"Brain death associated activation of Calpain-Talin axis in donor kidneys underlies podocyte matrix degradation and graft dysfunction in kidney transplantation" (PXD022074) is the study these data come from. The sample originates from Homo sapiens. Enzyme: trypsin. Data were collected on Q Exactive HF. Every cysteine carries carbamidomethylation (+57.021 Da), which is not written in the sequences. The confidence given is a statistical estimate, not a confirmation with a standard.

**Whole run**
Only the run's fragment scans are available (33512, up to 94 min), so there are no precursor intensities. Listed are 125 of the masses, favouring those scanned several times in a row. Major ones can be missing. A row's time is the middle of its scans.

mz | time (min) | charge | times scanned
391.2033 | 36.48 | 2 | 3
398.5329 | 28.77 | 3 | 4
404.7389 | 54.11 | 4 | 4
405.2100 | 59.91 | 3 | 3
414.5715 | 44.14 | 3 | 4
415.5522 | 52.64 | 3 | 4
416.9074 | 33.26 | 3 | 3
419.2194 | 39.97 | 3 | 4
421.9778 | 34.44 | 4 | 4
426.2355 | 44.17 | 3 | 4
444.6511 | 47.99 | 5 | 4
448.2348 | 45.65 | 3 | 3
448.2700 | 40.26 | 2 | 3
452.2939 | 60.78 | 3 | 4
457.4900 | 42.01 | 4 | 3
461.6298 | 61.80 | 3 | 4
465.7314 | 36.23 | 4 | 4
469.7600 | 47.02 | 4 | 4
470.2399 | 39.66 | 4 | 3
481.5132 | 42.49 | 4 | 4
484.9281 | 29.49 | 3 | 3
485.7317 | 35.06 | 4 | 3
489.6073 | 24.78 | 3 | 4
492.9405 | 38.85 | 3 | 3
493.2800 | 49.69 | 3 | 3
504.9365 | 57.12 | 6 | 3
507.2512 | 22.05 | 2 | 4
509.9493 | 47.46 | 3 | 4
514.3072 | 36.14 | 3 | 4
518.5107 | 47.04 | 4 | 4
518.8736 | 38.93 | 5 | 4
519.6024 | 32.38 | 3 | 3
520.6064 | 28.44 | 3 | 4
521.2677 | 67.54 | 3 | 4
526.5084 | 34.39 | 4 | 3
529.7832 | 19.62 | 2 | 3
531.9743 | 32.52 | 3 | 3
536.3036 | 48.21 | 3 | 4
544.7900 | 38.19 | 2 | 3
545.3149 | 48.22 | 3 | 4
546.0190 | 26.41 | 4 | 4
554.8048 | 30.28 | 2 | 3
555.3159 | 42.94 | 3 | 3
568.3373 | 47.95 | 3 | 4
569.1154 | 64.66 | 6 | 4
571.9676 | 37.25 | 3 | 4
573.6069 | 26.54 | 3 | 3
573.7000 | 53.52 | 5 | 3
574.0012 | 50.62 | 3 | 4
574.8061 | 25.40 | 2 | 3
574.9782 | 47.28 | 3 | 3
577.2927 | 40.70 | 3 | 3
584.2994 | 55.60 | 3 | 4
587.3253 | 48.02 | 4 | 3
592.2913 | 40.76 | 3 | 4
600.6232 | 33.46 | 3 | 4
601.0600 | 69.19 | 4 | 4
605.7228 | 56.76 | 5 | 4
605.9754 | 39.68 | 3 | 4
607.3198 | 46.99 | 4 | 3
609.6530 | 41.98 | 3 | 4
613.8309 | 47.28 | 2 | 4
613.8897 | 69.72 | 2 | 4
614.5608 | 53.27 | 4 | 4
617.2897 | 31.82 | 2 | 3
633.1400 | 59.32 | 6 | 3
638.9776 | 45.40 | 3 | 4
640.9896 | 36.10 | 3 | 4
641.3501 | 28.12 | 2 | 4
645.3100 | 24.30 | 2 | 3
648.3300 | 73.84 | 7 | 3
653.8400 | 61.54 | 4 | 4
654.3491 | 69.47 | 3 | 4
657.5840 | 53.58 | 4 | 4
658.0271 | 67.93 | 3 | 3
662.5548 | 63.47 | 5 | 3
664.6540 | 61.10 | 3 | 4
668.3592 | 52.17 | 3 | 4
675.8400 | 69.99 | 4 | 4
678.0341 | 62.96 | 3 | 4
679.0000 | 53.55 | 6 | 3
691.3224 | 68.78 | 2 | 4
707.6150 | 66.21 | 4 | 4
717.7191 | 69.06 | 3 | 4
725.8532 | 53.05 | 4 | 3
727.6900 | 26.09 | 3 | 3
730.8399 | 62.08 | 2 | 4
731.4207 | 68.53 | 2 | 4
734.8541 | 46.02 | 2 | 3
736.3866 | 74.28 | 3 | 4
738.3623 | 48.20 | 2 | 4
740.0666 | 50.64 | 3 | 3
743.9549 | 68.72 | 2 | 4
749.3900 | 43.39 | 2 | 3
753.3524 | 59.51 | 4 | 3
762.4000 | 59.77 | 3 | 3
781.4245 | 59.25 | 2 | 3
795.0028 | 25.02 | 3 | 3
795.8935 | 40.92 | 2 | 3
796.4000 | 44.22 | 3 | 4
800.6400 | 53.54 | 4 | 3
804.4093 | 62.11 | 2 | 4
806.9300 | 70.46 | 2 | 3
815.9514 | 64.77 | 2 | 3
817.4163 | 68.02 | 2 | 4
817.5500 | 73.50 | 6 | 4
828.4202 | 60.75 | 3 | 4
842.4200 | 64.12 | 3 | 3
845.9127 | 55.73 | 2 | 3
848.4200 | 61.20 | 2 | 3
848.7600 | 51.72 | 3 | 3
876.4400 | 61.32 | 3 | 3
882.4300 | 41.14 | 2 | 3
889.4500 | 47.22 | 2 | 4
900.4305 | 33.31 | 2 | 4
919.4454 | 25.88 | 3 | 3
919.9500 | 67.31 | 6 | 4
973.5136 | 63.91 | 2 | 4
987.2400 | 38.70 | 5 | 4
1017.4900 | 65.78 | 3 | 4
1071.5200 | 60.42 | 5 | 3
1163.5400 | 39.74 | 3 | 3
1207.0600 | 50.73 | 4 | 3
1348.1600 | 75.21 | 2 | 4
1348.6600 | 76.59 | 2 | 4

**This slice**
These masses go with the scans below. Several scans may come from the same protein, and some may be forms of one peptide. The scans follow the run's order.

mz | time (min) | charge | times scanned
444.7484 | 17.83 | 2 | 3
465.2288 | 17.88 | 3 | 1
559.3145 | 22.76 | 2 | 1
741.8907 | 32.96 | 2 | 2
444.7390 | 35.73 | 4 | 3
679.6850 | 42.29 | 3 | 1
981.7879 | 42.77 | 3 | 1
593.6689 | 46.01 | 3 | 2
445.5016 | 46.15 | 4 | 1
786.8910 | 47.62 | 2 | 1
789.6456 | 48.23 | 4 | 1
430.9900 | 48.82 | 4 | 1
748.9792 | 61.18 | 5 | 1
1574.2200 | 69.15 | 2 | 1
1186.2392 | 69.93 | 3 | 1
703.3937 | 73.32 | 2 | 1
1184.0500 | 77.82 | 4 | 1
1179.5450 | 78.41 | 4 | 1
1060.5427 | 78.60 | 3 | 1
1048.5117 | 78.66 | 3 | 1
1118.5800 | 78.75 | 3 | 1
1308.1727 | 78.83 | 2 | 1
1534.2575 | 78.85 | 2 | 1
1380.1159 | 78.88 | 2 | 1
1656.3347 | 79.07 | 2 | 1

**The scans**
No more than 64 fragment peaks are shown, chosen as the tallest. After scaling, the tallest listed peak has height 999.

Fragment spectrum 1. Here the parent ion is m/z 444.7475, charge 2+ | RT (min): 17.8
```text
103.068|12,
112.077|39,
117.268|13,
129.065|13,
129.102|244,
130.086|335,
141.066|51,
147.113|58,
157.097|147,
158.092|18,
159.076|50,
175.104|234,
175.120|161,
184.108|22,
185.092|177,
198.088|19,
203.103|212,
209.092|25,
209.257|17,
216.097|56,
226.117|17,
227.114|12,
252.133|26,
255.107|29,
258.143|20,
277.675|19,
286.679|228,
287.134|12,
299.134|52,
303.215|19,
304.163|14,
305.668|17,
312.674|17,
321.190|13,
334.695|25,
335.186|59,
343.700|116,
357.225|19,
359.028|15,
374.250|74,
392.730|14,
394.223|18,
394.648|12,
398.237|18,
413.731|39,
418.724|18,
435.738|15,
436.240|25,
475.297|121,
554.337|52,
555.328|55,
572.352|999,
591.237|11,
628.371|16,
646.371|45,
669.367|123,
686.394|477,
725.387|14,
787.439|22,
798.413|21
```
Annotation:
175.120 → y1
303.215 → y2
374.250 → y3
475.297 → y4
572.352 → y5
286.679 → y5²⁺
686.394 → y6
343.700 → y6²⁺
787.439 → y7
394.223 → y7²⁺
203.103 → b2
158.092 → y1-NH3
357.225 → y3-NH3
554.337 → y5-H2O
555.328 → y5-NH3
277.675 → y5-H2O²⁺
669.367 → y6-NH3
334.695 → y6-H2O²⁺
335.186 → y6-NH3²⁺
185.092 → b2-H2O
299.134 → b3-H2O
175.104 → a2
435.738 → prec-H2O²⁺
436.240 → prec-NH3²⁺
198.088 → internal TN-H2O
216.097 → internal TN
398.237 → internal PTAK
Hits:
* TTNPTAKR | very high, 99%

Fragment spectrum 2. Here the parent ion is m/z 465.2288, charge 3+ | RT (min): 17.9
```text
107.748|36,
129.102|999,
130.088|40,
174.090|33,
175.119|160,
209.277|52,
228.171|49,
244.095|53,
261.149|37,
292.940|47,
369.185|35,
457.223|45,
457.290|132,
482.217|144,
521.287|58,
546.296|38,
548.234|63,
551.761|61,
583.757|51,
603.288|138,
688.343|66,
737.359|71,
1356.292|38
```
Annotation:
175.119 → y1
521.287 → y4
261.149 → y4²⁺
737.359 → y6
369.185 → y6²⁺
548.234 → y9²⁺
583.757 → y10²⁺
228.171 → b2
457.290 → y4-CH4SO
482.217 → y8-NH3²⁺
551.761 → y10-CH4SO²⁺
Hits:
* VKADQDSEAM(+15.99)KR | high, 90%

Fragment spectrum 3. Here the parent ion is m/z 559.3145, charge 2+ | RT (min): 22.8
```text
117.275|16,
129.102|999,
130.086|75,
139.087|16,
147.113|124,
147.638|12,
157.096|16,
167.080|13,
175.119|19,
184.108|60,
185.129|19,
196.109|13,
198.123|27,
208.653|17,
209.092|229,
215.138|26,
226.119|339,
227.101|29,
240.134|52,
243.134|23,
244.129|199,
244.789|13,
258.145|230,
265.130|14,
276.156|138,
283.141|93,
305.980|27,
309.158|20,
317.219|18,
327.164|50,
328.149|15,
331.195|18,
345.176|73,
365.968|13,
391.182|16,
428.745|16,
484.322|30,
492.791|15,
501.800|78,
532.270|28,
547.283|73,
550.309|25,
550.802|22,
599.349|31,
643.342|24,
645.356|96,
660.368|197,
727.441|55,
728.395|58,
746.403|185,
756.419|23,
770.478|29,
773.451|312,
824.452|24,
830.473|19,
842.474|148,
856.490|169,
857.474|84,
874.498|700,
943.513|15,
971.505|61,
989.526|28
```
Annotation:
147.113 → y1
276.156 → y2
391.182 → y3
547.283 → y4
660.368 → y5
773.451 → y6
874.498 → y7
501.800 → y8²⁺
244.129 → b2
345.176 → b3
727.441 → b6
842.474 → b7
129.102 → y1-H2O
130.086 → y1-NH3
258.145 → y2-H2O
643.342 → y5-NH3
756.419 → y6-NH3
856.490 → y7-H2O
857.474 → y7-NH3
428.745 → y7-H2O²⁺
492.791 → y8-H2O²⁺
226.119 → b2-H2O
227.101 → b2-NH3
327.164 → b3-H2O
328.149 → b3-NH3
550.309 → prec-H2O²⁺
550.802 → prec-NH3²⁺
215.138 → internal TL
484.322 → internal TLLR
Hits:
* DKTLLRDEK | very high, 99%

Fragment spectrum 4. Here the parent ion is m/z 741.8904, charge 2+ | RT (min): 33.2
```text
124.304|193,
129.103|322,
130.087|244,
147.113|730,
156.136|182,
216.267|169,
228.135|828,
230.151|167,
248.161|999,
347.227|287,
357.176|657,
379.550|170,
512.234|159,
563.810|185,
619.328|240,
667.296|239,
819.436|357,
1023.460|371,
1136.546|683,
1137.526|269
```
Annotation:
147.113 → y1
248.161 → y2
347.227 → y3
819.436 → y8
563.810 → y11²⁺
228.135 → b2
357.176 → b3
1023.460 → b10
512.234 → b10²⁺
1136.546 → b11
129.103 → y1-H2O
130.087 → y1-NH3
230.151 → y2-H2O
619.328 → y12-H2O²⁺
Hits:
* VQELGHGCAALVTK | very high, 99%

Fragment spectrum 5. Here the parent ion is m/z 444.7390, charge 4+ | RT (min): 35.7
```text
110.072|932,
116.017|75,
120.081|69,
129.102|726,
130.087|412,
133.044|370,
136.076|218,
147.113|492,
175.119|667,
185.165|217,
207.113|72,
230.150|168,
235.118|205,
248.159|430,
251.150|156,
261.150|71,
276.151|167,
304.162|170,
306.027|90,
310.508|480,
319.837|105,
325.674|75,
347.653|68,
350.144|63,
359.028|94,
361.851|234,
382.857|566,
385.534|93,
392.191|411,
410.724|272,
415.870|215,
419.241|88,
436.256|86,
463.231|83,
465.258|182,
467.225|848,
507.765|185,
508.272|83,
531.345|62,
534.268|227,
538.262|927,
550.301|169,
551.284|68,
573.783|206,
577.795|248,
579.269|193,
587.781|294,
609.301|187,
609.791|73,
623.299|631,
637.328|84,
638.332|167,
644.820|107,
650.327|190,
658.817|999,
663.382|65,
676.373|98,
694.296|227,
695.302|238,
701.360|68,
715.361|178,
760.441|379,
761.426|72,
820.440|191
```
Relative to scan 4, this peptide measures about 293.16 Da heavier. Recurring here: scan 4's y1 and y2. Shifted by that mass, divided by the ion's charge: that scan's b3 to 650.327 (b5 here), b10²⁺ to 658.817 (b12²⁺ here).
Annotation:
147.113 → y1
248.159 → y2
531.345 → y5
261.150 → b4²⁺
650.327 → b5
325.674 → b5²⁺
820.440 → b7
410.724 → b7²⁺
319.837 → b8³⁺
507.765 → b9²⁺
587.781 → b10²⁺
392.191 → b10³⁺
623.299 → b11²⁺
415.870 → b11³⁺
658.817 → b12²⁺
715.361 → b13²⁺
129.102 → y1-H2O
130.087 → y1-NH3
230.150 → y2-H2O
579.269 → b10-NH3²⁺
110.072 → immonium H
133.044 → immonium C(cam)
Hits:
* HRVQELGHGCAALVTK | very high, 99%

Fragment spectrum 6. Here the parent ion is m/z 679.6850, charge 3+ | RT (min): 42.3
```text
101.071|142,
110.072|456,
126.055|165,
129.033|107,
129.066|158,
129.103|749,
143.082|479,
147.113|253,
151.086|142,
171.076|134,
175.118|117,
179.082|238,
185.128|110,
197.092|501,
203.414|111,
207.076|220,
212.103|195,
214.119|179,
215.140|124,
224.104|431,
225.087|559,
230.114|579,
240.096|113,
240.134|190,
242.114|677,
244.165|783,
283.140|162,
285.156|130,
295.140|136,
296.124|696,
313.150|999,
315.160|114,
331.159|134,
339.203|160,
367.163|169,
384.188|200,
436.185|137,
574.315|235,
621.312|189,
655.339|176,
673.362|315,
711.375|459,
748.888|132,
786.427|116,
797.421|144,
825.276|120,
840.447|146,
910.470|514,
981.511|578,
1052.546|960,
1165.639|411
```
Annotation:
147.113 → y1
244.165 → y2
574.315 → y6
711.375 → y7
910.470 → y9
981.511 → y10
1052.546 → y11
1165.639 → y12
171.076 → b1
242.114 → b2
313.150 → b3
384.188 → b4
129.103 → y1-H2O
224.104 → b2-H2O
225.087 → b2-NH3
295.140 → b3-H2O
296.124 → b3-NH3
367.163 → b4-NH3
143.082 → a1
214.119 → a2
285.156 → a3
185.128 → internal IA
212.103 → internal TQ-H2O
215.140 → internal TI
230.114 → internal TQ
331.159 → internal TQT
101.071 → immonium Q
110.072 → immonium H
Hits:
* (+42.01)-QAAASATQTIAAAQHAASTPK | high, 85%

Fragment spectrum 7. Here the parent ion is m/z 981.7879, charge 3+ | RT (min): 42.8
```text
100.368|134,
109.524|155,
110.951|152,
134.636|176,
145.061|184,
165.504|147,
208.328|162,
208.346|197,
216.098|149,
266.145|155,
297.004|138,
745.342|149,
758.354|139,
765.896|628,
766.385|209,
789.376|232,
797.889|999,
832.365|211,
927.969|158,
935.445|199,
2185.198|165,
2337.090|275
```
Annotation:
832.365 → y7
797.889 → y14²⁺
935.445 → y17²⁺
145.061 → b2
216.098 → b3
765.896 → y14-CH4SO²⁺
789.376 → y14-NH3²⁺
Hits:
* SGASGPENFQVGSMPPAQQQITSGQM(+15.99)HR | very low, 35%

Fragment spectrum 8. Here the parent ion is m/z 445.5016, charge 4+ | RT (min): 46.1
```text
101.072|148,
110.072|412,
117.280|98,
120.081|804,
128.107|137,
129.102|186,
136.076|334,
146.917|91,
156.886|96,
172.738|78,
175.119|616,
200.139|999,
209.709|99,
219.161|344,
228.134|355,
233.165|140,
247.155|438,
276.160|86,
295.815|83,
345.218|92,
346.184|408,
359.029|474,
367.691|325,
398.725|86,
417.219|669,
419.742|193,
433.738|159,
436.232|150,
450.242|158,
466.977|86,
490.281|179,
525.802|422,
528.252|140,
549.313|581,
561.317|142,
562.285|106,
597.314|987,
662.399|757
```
Annotation:
175.119 → y1
346.184 → y3
417.219 → y4
433.738 → b8²⁺
490.281 → b9²⁺
525.802 → b10²⁺
561.317 → b11²⁺
528.252 → y5-NH3
101.072 → immonium Q
110.072 → immonium H
Hits:
* VSEKVSHVLAALQAGNR | high, 90%

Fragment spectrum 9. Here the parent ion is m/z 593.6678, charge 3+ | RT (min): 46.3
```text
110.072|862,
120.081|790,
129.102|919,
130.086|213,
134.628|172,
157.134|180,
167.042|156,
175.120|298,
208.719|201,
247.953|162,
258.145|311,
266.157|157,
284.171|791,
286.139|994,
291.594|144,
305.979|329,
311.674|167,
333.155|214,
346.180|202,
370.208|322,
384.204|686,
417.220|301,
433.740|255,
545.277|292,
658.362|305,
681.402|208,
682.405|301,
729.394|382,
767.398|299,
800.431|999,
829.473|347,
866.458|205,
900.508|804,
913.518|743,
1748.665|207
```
The same neutral mass as scan 8, in a different charge state and at about the same time. The peaks in common include that scan's b8²⁺, y1, y3 and y4.
Annotation:
175.120 → y1
346.180 → y3
417.220 → y4
545.277 → y5
658.362 → y6
729.394 → y7
800.431 → y8
913.518 → y9
767.398 → b7
384.204 → b7²⁺
866.458 → b8
433.740 → b8²⁺
258.145 → internal EK
370.208 → internal LQAG
110.072 → immonium H
Hits:
* VSEKVSHVLAALQAGNR | very high, 99%

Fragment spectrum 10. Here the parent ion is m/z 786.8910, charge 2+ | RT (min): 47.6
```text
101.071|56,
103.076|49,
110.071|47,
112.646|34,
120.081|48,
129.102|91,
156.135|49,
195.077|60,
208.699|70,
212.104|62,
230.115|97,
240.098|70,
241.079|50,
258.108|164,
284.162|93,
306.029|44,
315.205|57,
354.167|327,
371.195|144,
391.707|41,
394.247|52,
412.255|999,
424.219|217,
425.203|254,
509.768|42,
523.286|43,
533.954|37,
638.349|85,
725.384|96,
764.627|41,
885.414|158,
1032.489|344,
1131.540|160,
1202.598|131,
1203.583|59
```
Annotation:
315.205 → y3
412.255 → y4
638.349 → y6
725.384 → y7
885.414 → y8
1131.540 → y10
1202.598 → y11
258.108 → b2
371.195 → b3
1032.489 → b9
129.102 → y1-H2O
394.247 → y4-H2O
240.098 → b2-H2O
241.079 → b2-NH3
354.167 → b3-NH3
424.219 → b4-H2O
425.203 → b4-NH3
523.286 → b5-H2O
101.071 → a1
230.115 → a2
120.081 → immonium F
Hits:
* QELAVFCSPEPPAK | very high, 99%

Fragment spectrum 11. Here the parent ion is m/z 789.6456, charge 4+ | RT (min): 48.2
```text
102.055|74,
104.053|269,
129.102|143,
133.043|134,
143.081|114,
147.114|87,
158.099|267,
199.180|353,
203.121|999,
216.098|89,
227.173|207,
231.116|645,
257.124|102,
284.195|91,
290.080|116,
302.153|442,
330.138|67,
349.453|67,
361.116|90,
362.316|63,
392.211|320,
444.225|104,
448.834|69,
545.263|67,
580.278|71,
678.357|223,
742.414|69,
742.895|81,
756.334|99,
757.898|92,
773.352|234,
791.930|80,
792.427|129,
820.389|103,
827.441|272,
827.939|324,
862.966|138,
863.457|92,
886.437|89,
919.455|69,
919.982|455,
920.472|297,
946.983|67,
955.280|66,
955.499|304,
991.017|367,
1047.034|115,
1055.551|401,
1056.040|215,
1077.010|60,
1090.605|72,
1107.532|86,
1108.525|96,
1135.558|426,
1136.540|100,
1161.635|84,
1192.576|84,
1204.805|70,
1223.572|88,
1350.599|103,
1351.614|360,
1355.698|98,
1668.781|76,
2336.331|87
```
Annotation:
147.114 → y1
392.211 → y4
1090.605 → y10
1161.635 → y11
1355.698 → y13
678.357 → y13²⁺
791.930 → y15²⁺
827.441 → y16²⁺
862.966 → y17²⁺
919.982 → y18²⁺
955.499 → y19²⁺
991.017 → y20²⁺
1055.551 → y21²⁺
1135.558 → y22²⁺
231.116 → b2
302.153 → b3
444.225 → b5
545.263 → b6
773.352 → b8
886.437 → b9
1077.010 → b22²⁺
129.102 → y1-H2O
946.983 → y19-NH3²⁺
1047.034 → y21-NH3²⁺
756.334 → b8-NH3
203.121 → a2
143.081 → internal AA
199.180 → internal LI-CO
216.098 → internal TN
227.173 → internal LI
257.124 → internal AAN
290.080 → internal CE
330.138 → internal TNN
361.116 → internal CEA
102.055 → immonium E
104.053 → immonium M
133.043 → immonium C(cam)
792.427 → y15²⁺ isotope
827.939 → y16²⁺ isotope
Hits:
* MVAAATNNLCEAANAAVQGHASQEKLISSAK | very high, 99%

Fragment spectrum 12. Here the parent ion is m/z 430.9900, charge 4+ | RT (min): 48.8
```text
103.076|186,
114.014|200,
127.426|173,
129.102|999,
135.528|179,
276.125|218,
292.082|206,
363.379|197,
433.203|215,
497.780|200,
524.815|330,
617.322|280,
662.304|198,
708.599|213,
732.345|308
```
Annotation:
433.203 → y3
617.322 → y5
732.345 → y6
Hits:
* KNPIAKIHSDLAEER | low, 60%

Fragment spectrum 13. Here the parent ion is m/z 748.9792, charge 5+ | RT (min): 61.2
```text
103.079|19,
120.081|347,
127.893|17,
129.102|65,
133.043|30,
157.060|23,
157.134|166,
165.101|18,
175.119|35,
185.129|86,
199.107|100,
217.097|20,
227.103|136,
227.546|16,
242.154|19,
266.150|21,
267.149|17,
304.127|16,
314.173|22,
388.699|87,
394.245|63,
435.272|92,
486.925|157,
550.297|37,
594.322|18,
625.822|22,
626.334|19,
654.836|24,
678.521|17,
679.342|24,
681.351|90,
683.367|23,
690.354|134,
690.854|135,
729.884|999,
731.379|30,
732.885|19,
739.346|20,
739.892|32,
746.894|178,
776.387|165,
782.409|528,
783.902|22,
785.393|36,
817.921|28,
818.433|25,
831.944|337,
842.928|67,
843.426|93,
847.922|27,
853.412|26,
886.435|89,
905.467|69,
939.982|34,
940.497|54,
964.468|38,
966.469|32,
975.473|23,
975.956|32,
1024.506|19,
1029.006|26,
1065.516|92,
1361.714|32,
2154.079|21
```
Annotation:
175.119 → y1
435.272 → y3
550.297 → y4
679.342 → y5
776.387 → y6
388.699 → y6²⁺
964.468 → y8
1065.516 → y9
1361.714 → y12
681.351 → y12²⁺
729.884 → y13²⁺
486.925 → y13³⁺
842.928 → y15²⁺
886.435 → y16²⁺
966.469 → y17²⁺
185.129 → b2
314.173 → b3
853.412 → b8
625.822 → b11²⁺
690.354 → b12²⁺
746.894 → b13²⁺
782.409 → b14²⁺
831.944 → b15²⁺
905.467 → b16²⁺
1029.006 → b18²⁺
2154.079 → b19
785.393 → y14-H2O²⁺
157.134 → a2
199.107 → internal TP
227.103 → internal PE
266.150 → internal PPA
394.245 → internal PPAK
120.081 → immonium F
133.043 → immonium C(cam)
690.854 → b12²⁺ isotope
843.426 → y15²⁺ isotope
Hits:
* ALEATTEHIRQELAVFCSPEPPAKTSTPEDFIR | very high, 99%

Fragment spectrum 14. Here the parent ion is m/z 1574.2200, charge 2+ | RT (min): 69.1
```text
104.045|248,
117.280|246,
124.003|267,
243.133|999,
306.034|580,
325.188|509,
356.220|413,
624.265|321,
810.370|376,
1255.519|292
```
Annotation:
624.265 → y5
810.370 → y7
1255.519 → y11
243.133 → b2
356.220 → b3
325.188 → internal PVQ
Hits:
* ELLENPVQPINDMSYFGCLDSVM(+15.99)ENSK isolated at M+2 | low, 45%
* ELLEN(+0.98)PVQPINDMSYFGCLDSVM(+15.99)ENSK isolated at M+1 | very low, 5%
A deamidated peptide is hard to tell from a heavier isotope of the unmodified one.

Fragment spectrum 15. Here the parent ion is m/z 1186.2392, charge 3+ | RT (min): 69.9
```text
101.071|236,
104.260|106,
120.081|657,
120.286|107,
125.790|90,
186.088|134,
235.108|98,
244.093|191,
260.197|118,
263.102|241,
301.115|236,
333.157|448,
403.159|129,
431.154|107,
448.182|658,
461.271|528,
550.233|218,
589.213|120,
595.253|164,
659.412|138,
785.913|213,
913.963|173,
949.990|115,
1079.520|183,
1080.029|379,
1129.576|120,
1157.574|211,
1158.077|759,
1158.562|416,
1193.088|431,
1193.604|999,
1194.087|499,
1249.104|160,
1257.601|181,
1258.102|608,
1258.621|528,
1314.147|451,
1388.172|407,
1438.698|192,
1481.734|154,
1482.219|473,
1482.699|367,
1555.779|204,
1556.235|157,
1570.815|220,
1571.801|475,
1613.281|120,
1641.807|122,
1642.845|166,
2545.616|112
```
Annotation:
260.197 → y2
461.271 → y4
659.412 → y6
1570.815 → y14
785.913 → y14²⁺
913.963 → y17²⁺
1079.520 → y20²⁺
1157.574 → y22²⁺
1193.088 → y23²⁺
1257.601 → y24²⁺
1314.147 → y25²⁺
1481.734 → y28²⁺
333.157 → b3
448.182 → b4
595.253 → b5
1249.104 → y24-NH3²⁺
431.154 → b4-NH3
301.115 → internal GQD
101.071 → immonium Q
120.081 → immonium F
1080.029 → y20²⁺ isotope
Hits:
* FGQDFSTFLEAGVEMAGQAPSQEDRAQVVSNLK | high, 90%

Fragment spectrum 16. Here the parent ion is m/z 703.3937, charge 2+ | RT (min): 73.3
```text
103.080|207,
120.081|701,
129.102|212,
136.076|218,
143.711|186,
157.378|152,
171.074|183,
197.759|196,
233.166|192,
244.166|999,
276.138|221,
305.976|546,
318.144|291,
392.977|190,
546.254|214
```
Annotation:
244.166 → y2
171.074 → b2
318.144 → b3
546.254 → b5
129.102 → y1-H2O
120.081 → immonium F
Hits:
* (+42.01)-AGFLDLKDFLPK | very low, 35%

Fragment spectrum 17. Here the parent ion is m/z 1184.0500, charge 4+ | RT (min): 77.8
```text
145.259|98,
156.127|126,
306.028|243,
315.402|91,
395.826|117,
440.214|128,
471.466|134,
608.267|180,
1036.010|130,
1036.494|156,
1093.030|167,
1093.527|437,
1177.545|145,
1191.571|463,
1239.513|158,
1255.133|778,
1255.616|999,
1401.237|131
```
Annotation:
608.267 → y5
1239.513 → y11
1036.010 → b17²⁺
1093.527 → b18²⁺
1191.571 → b20²⁺
1255.616 → b21²⁺
440.214 → internal N(+0.98)PVQ
Hits:
* ECDNALRELETVRELLEN(+0.98)PVQPINDM(+15.99)SYFGCLDSVMENSK isolated at M+1 | very low, 20%
* ECDNALRELETVRELLENPVQPINDM(+15.99)SYFGCLDSVMENSK isolated at M+2 | very low, 15%
* ECDN(+0.98)ALRELETVRELLENPVQPINDM(+15.99)SYFGCLDSVMENSK isolated at M+1 | very low, 10%
A deamidated peptide is hard to tell from a heavier isotope of the unmodified one.

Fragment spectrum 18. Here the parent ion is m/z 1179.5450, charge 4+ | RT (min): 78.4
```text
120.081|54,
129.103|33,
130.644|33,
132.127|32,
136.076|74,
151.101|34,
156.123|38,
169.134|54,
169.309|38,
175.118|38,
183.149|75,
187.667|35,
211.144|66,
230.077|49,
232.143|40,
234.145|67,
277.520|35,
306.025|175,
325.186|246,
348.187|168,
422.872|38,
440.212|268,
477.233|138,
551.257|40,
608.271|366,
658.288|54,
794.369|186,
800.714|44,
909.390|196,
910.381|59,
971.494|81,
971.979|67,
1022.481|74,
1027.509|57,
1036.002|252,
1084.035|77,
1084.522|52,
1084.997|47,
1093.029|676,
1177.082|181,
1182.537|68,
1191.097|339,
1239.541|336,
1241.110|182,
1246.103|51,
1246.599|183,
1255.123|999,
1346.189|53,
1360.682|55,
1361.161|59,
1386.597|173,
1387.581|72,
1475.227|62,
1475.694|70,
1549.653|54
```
Annotation:
234.145 → y2
348.187 → y3
477.233 → y4
608.271 → y5
794.369 → y7
909.390 → y8
1022.481 → y9
1239.541 → y11
1386.597 → y12
1549.653 → y13
551.257 → b9²⁺
971.494 → b16²⁺
1036.002 → b17²⁺
1093.029 → b18²⁺
1191.097 → b20²⁺
1255.123 → b21²⁺
129.103 → y1-H2O
1027.509 → b17-NH3²⁺
1084.035 → b18-H2O²⁺
1084.522 → b18-NH3²⁺
1246.103 → b21-H2O²⁺
1246.599 → b21-NH3²⁺
183.149 → internal PI-CO
211.144 → internal PI
230.077 → internal DN
325.186 → internal PVQ
440.212 → internal ENPV
658.288 → internal PINDMS
120.081 → immonium F
136.076 → immonium Y
Hits:
* ECDNALRELETVRELLENPVQPINDMSYFGCLDSVMENSK | high, 90%

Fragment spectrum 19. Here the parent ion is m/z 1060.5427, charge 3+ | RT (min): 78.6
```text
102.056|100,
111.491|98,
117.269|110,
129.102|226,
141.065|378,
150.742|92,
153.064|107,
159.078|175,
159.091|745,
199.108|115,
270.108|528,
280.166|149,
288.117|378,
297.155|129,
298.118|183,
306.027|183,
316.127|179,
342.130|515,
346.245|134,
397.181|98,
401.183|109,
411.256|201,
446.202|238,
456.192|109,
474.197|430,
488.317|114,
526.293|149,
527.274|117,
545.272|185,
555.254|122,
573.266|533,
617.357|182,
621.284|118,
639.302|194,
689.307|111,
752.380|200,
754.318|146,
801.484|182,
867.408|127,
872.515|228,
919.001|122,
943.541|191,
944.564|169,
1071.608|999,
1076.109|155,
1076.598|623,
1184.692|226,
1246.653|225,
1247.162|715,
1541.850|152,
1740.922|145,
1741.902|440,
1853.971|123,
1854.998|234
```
Annotation:
346.245 → y3
488.317 → y5
617.357 → y6
801.484 → y8
872.515 → y9
943.541 → y10
1071.608 → y12
1184.692 → y13
1740.922 → y18
1076.109 → y22²⁺
1246.653 → y25²⁺
159.078 → b2
288.117 → b3
474.197 → b4
573.266 → b5
129.102 → y1-H2O
919.001 → y19-NH3²⁺
141.065 → b2-H2O
270.108 → b3-H2O
456.192 → b4-H2O
555.254 → b5-H2O
446.202 → a4
545.272 → a5
199.108 → internal PT
298.118 → internal EW-H2O
316.127 → internal EW
342.130 → internal DPE
401.183 → internal WVD
411.256 → internal PTVI
102.056 → immonium E
159.091 → immonium W
Hits:
* GTEWVDPEDPTVIAENELLGAAAAIEAAAKK | very high, 99%

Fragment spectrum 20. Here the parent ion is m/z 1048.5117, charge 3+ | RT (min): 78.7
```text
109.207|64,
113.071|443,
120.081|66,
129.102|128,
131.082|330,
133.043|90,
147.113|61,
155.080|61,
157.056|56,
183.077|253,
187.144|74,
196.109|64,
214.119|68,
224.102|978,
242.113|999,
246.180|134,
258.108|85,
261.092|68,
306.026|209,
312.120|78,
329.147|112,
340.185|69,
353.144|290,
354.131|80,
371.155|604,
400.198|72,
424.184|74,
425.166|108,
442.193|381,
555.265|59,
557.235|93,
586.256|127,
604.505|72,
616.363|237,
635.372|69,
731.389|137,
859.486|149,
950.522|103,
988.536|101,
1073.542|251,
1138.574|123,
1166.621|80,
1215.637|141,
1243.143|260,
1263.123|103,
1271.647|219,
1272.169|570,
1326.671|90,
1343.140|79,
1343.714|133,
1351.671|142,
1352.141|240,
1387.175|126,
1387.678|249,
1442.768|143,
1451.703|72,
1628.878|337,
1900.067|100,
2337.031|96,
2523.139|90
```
Annotation:
147.113 → y1
246.180 → y2
616.363 → y5
731.389 → y6
859.486 → y7
988.536 → y8
1215.637 → y10
1343.714 → y11
1442.768 → y12
1628.878 → y14
1900.067 → y17
950.522 → y17²⁺
1073.542 → y19²⁺
1243.143 → y22²⁺
1271.647 → y23²⁺
1351.671 → y24²⁺
1387.175 → y25²⁺
1451.703 → y26²⁺
242.113 → b2
371.155 → b3
442.193 → b4
129.102 → y1-H2O
1326.671 → y11-NH3
1263.123 → y23-NH3²⁺
1343.140 → y24-NH3²⁺
224.102 → b2-H2O
353.144 → b3-H2O
354.131 → b3-NH3
424.184 → b4-H2O
425.166 → b4-NH3
214.119 → a2
155.080 → internal GP
258.108 → internal QE
261.092 → internal EM
329.147 → internal QEA
340.185 → internal PLE
586.256 → internal PLEMD
133.043 → immonium C(cam)
1387.678 → y25²⁺ isotope
Hits:
* (+42.01)-AQEACGPLEMDSALSVVQNLEKDLQEVK | moderate, 75%

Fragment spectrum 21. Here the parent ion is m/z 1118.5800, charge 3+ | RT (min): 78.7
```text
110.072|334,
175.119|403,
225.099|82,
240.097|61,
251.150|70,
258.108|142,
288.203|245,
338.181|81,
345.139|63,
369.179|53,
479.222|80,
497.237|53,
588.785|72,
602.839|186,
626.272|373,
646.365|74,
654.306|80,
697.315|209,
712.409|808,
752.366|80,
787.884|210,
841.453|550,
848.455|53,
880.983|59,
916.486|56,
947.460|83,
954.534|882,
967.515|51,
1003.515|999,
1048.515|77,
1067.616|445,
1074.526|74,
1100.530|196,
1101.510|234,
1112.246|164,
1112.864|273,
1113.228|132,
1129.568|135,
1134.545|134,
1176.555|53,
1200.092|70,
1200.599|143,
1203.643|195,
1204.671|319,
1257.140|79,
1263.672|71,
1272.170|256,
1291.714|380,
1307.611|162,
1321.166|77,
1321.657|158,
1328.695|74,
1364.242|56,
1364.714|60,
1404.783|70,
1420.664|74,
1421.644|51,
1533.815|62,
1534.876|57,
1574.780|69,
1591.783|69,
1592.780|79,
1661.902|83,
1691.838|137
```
Annotation:
175.119 → y1
712.409 → y7
841.453 → y8
954.534 → y9
1067.616 → y10
1204.671 → y11
602.839 → y11²⁺
1291.714 → y12
646.365 → y12²⁺
1404.783 → y13
1533.815 → y14
1263.672 → y23²⁺
1200.599 → b22²⁺
1257.140 → b23²⁺
1321.657 → b24²⁺
369.179 → b4-H2O
497.237 → b5-H2O
626.272 → b6-H2O
697.315 → b7-H2O
947.460 → b9-H2O
1048.515 → b10-H2O
1176.555 → b11-H2O
588.785 → b11-H2O²⁺
1307.611 → b12-H2O
654.306 → b12-H2O²⁺
1420.664 → b13-H2O
1592.780 → b15-H2O
1691.838 → b16-H2O
225.099 → internal SH
240.097 → internal QE-H2O
251.150 → internal LH
258.108 → internal QE
338.181 → internal ISH
345.139 → internal SQE
110.072 → immonium H
Hits:
* EGISQEALHTQMLTAVQ(-17.03)EISHLIEPLANAAR | moderate, 65%

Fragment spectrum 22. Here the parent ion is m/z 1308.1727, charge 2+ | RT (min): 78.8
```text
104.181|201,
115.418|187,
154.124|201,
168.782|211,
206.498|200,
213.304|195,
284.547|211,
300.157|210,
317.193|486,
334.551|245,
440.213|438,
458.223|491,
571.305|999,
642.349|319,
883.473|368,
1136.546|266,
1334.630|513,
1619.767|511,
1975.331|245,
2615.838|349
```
Annotation:
317.193 → y3
1334.630 → y13
1619.767 → y16
300.157 → b3
458.223 → b5
571.305 → b6
642.349 → b7
883.473 → b9
440.213 → b5-H2O
Hits:
* (+42.01)-AVSSAIAQLLGEVAQGNENYAGIAAR | low, 40%

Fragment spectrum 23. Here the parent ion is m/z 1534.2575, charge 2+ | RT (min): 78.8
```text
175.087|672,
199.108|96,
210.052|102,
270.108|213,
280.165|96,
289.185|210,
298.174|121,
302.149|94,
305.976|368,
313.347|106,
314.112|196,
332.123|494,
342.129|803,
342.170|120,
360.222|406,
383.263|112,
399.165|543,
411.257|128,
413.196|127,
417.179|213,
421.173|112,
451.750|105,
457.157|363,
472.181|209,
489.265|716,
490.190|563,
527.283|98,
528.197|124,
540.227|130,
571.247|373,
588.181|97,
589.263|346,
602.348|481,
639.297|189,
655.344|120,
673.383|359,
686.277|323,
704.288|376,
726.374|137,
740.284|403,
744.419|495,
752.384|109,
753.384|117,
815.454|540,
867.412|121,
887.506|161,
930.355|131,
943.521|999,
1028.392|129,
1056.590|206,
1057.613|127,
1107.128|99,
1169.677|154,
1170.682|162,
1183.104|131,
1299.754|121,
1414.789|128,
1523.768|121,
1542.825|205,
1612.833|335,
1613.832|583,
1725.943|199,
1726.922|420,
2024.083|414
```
Annotation:
289.185 → y3
360.222 → y4
489.265 → y5
602.348 → y6
673.383 → y7
744.419 → y8
815.454 → y9
943.521 → y11
1056.590 → y12
1169.677 → y13
1612.833 → y17
1725.943 → y18
490.190 → b4
589.263 → b5
704.288 → b6
270.108 → b3-H2O
472.181 → b4-H2O
571.247 → b5-H2O
686.277 → b6-H2O
199.108 → internal PT
280.165 → internal PTV-H2O
298.174 → internal PTV
302.149 → internal W(+15.99)V
314.112 → internal EW(+15.99)-H2O
332.123 → internal EW(+15.99)
342.129 → internal DPE
411.257 → internal PTVI
457.157 → internal DPED
540.227 → internal PEDPT
639.297 → internal PEDPTV
1170.682 → y13 isotope
1613.832 → y17 isotope
Hits:
* GTEW(+15.99)VDPEDPTVIAENELLGAAAAIEAAAK | moderate, 75%

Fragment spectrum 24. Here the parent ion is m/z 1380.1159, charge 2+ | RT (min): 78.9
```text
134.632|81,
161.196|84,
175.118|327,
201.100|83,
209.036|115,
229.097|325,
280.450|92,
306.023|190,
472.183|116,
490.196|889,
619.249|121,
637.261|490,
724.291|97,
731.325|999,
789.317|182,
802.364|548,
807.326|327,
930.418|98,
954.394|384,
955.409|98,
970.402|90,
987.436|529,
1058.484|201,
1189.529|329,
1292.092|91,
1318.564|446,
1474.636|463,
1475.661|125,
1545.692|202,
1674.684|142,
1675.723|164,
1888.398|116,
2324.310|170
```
Annotation:
175.118 → y1
731.325 → y6
802.364 → y7
930.418 → y8
987.436 → y9
1058.484 → y10
1189.529 → y11
1318.564 → y12
1474.636 → y14
1545.692 → y15
490.196 → b4
637.261 → b5
724.291 → b6
229.097 → b2-H2O
472.183 → b4-H2O
619.249 → b5-H2O
807.326 → b7-H2O
954.394 → b8-H2O
Hits:
* (+42.01)-FGQDFSTFLEAGVEMAGQAPSQEDR | high, 90%

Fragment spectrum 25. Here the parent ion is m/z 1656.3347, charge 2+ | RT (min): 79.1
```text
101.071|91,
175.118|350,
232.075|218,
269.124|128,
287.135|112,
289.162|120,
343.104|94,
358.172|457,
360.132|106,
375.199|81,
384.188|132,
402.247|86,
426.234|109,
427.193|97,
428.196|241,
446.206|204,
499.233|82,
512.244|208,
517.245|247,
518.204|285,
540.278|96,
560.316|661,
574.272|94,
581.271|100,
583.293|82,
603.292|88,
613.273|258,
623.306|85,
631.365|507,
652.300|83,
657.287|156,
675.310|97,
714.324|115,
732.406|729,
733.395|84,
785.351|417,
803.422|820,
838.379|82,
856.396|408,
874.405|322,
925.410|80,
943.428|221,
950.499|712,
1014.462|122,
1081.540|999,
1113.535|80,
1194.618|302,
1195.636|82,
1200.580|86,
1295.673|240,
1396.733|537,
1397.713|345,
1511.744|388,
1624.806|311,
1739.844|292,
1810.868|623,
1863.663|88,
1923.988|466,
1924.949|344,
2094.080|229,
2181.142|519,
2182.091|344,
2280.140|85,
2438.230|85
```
Annotation:
175.118 → y1
289.162 → y2
402.247 → y3
560.316 → y5
732.406 → y7
803.422 → y8
950.499 → y9
1081.540 → y10
1194.618 → y11
1295.673 → y12
1396.733 → y13
1511.744 → y14
1624.806 → y15
1739.844 → y16
1810.868 → y17
1923.988 → y18
2094.080 → y20
2181.142 → y21
2438.230 → y24
1397.713 → y28²⁺
287.135 → b3
358.172 → b4
518.204 → b5
874.405 → b9
269.124 → b3-H2O
613.273 → b6-H2O
714.324 → b7-H2O
785.351 → b8-H2O
856.396 → b9-H2O
943.428 → b10-H2O
1014.462 → b11-H2O
1113.535 → b12-H2O
1200.580 → b13-H2O
232.075 → internal AC
360.132 → internal QAC
446.206 → internal ACIT
101.071 → immonium Q
Hits:
* GTQACITAASAVSGIIADLDTTIMFATAGTLNR | very high, 99%

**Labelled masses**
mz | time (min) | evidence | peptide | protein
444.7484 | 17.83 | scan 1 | TTNPTAKR | TLN1
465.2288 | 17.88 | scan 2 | VKADQDSEAM(+15.99)KR | TLN1
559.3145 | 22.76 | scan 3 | DKTLLRDEK | TLN1
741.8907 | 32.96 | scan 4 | VQELGHGCAALVTK | TLN1
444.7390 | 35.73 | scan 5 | HRVQELGHGCAALVTK | TLN1
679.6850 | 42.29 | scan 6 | (+42.01)-QAAASATQTIAAAQHAASTPK | TLN1
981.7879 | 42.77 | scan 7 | SGASGPENFQVGSMPPAQQQITSGQM(+15.99)HR (only a guess) | TLN1, if the peptide is right
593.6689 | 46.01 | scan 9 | VSEKVSHVLAALQAGNR | TLN1
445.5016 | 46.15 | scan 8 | VSEKVSHVLAALQAGNR | TLN1
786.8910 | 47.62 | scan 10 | QELAVFCSPEPPAK | TLN1
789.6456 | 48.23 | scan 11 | MVAAATNNLCEAANAAVQGHASQEKLISSAK | TLN1
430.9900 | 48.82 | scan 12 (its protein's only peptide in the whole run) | KNPIAKIHSDLAEER (uncertain) | DSG2, if the peptide is right (rests on one peptide)
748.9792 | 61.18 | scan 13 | ALEATTEHIRQELAVFCSPEPPAKTSTPEDFIR | TLN1
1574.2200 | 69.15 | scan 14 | ELLENPVQPINDMSYFGCLDSVM(+15.99)ENSK isolated at M+2 (only a guess) | TLN1, if the peptide is right
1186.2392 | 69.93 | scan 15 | FGQDFSTFLEAGVEMAGQAPSQEDRAQVVSNLK | TLN1
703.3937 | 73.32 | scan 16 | (+42.01)-AGFLDLKDFLPK (only a guess) | TLN1, if the peptide is right
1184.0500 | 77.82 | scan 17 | ECDNALRELETVRELLEN(+0.98)PVQPINDM(+15.99)SYFGCLDSVMENSK isolated at M+1 (only a guess) | TLN1, if the peptide is right
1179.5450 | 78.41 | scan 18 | ECDNALRELETVRELLENPVQPINDMSYFGCLDSVMENSK | TLN1
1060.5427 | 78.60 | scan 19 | GTEWVDPEDPTVIAENELLGAAAAIEAAAKK | TLN1
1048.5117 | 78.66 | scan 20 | (+42.01)-AQEACGPLEMDSALSVVQNLEKDLQEVK (uncertain) | TLN1, if the peptide is right
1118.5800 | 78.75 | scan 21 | EGISQEALHTQMLTAVQ(-17.03)EISHLIEPLANAAR (uncertain) | TLN1, if the peptide is right
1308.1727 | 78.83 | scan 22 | (+42.01)-AVSSAIAQLLGEVAQGNENYAGIAAR (only a guess) | TLN1, if the peptide is right
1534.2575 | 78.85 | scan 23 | GTEW(+15.99)VDPEDPTVIAENELLGAAAAIEAAAK (uncertain) | TLN1, if the peptide is right
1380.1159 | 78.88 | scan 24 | (+42.01)-FGQDFSTFLEAGVEMAGQAPSQEDR | TLN1
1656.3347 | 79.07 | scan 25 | GTQACITAASAVSGIIADLDTTIMFATAGTLNR | TLN1

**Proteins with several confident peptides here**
- Scans 1, 2, 3, 4, 5, 6, 8, 9, 10, 11, 13, 15, 18, 19, 24 and 25: 15 peptides of Talin-1 (TLN1, Q9Y490). These scans cover residues 148-156, 923-943, 1274-1306, 1362-1401, 1516-1523, 1918-1933, 1957-2006, 2145-2177, 2292-2322, 2399-2429 and 2444-2455 of its 2541 residues. Scans 7, 14, 16, 17, 20, 21, 22 and 23 may belong here too.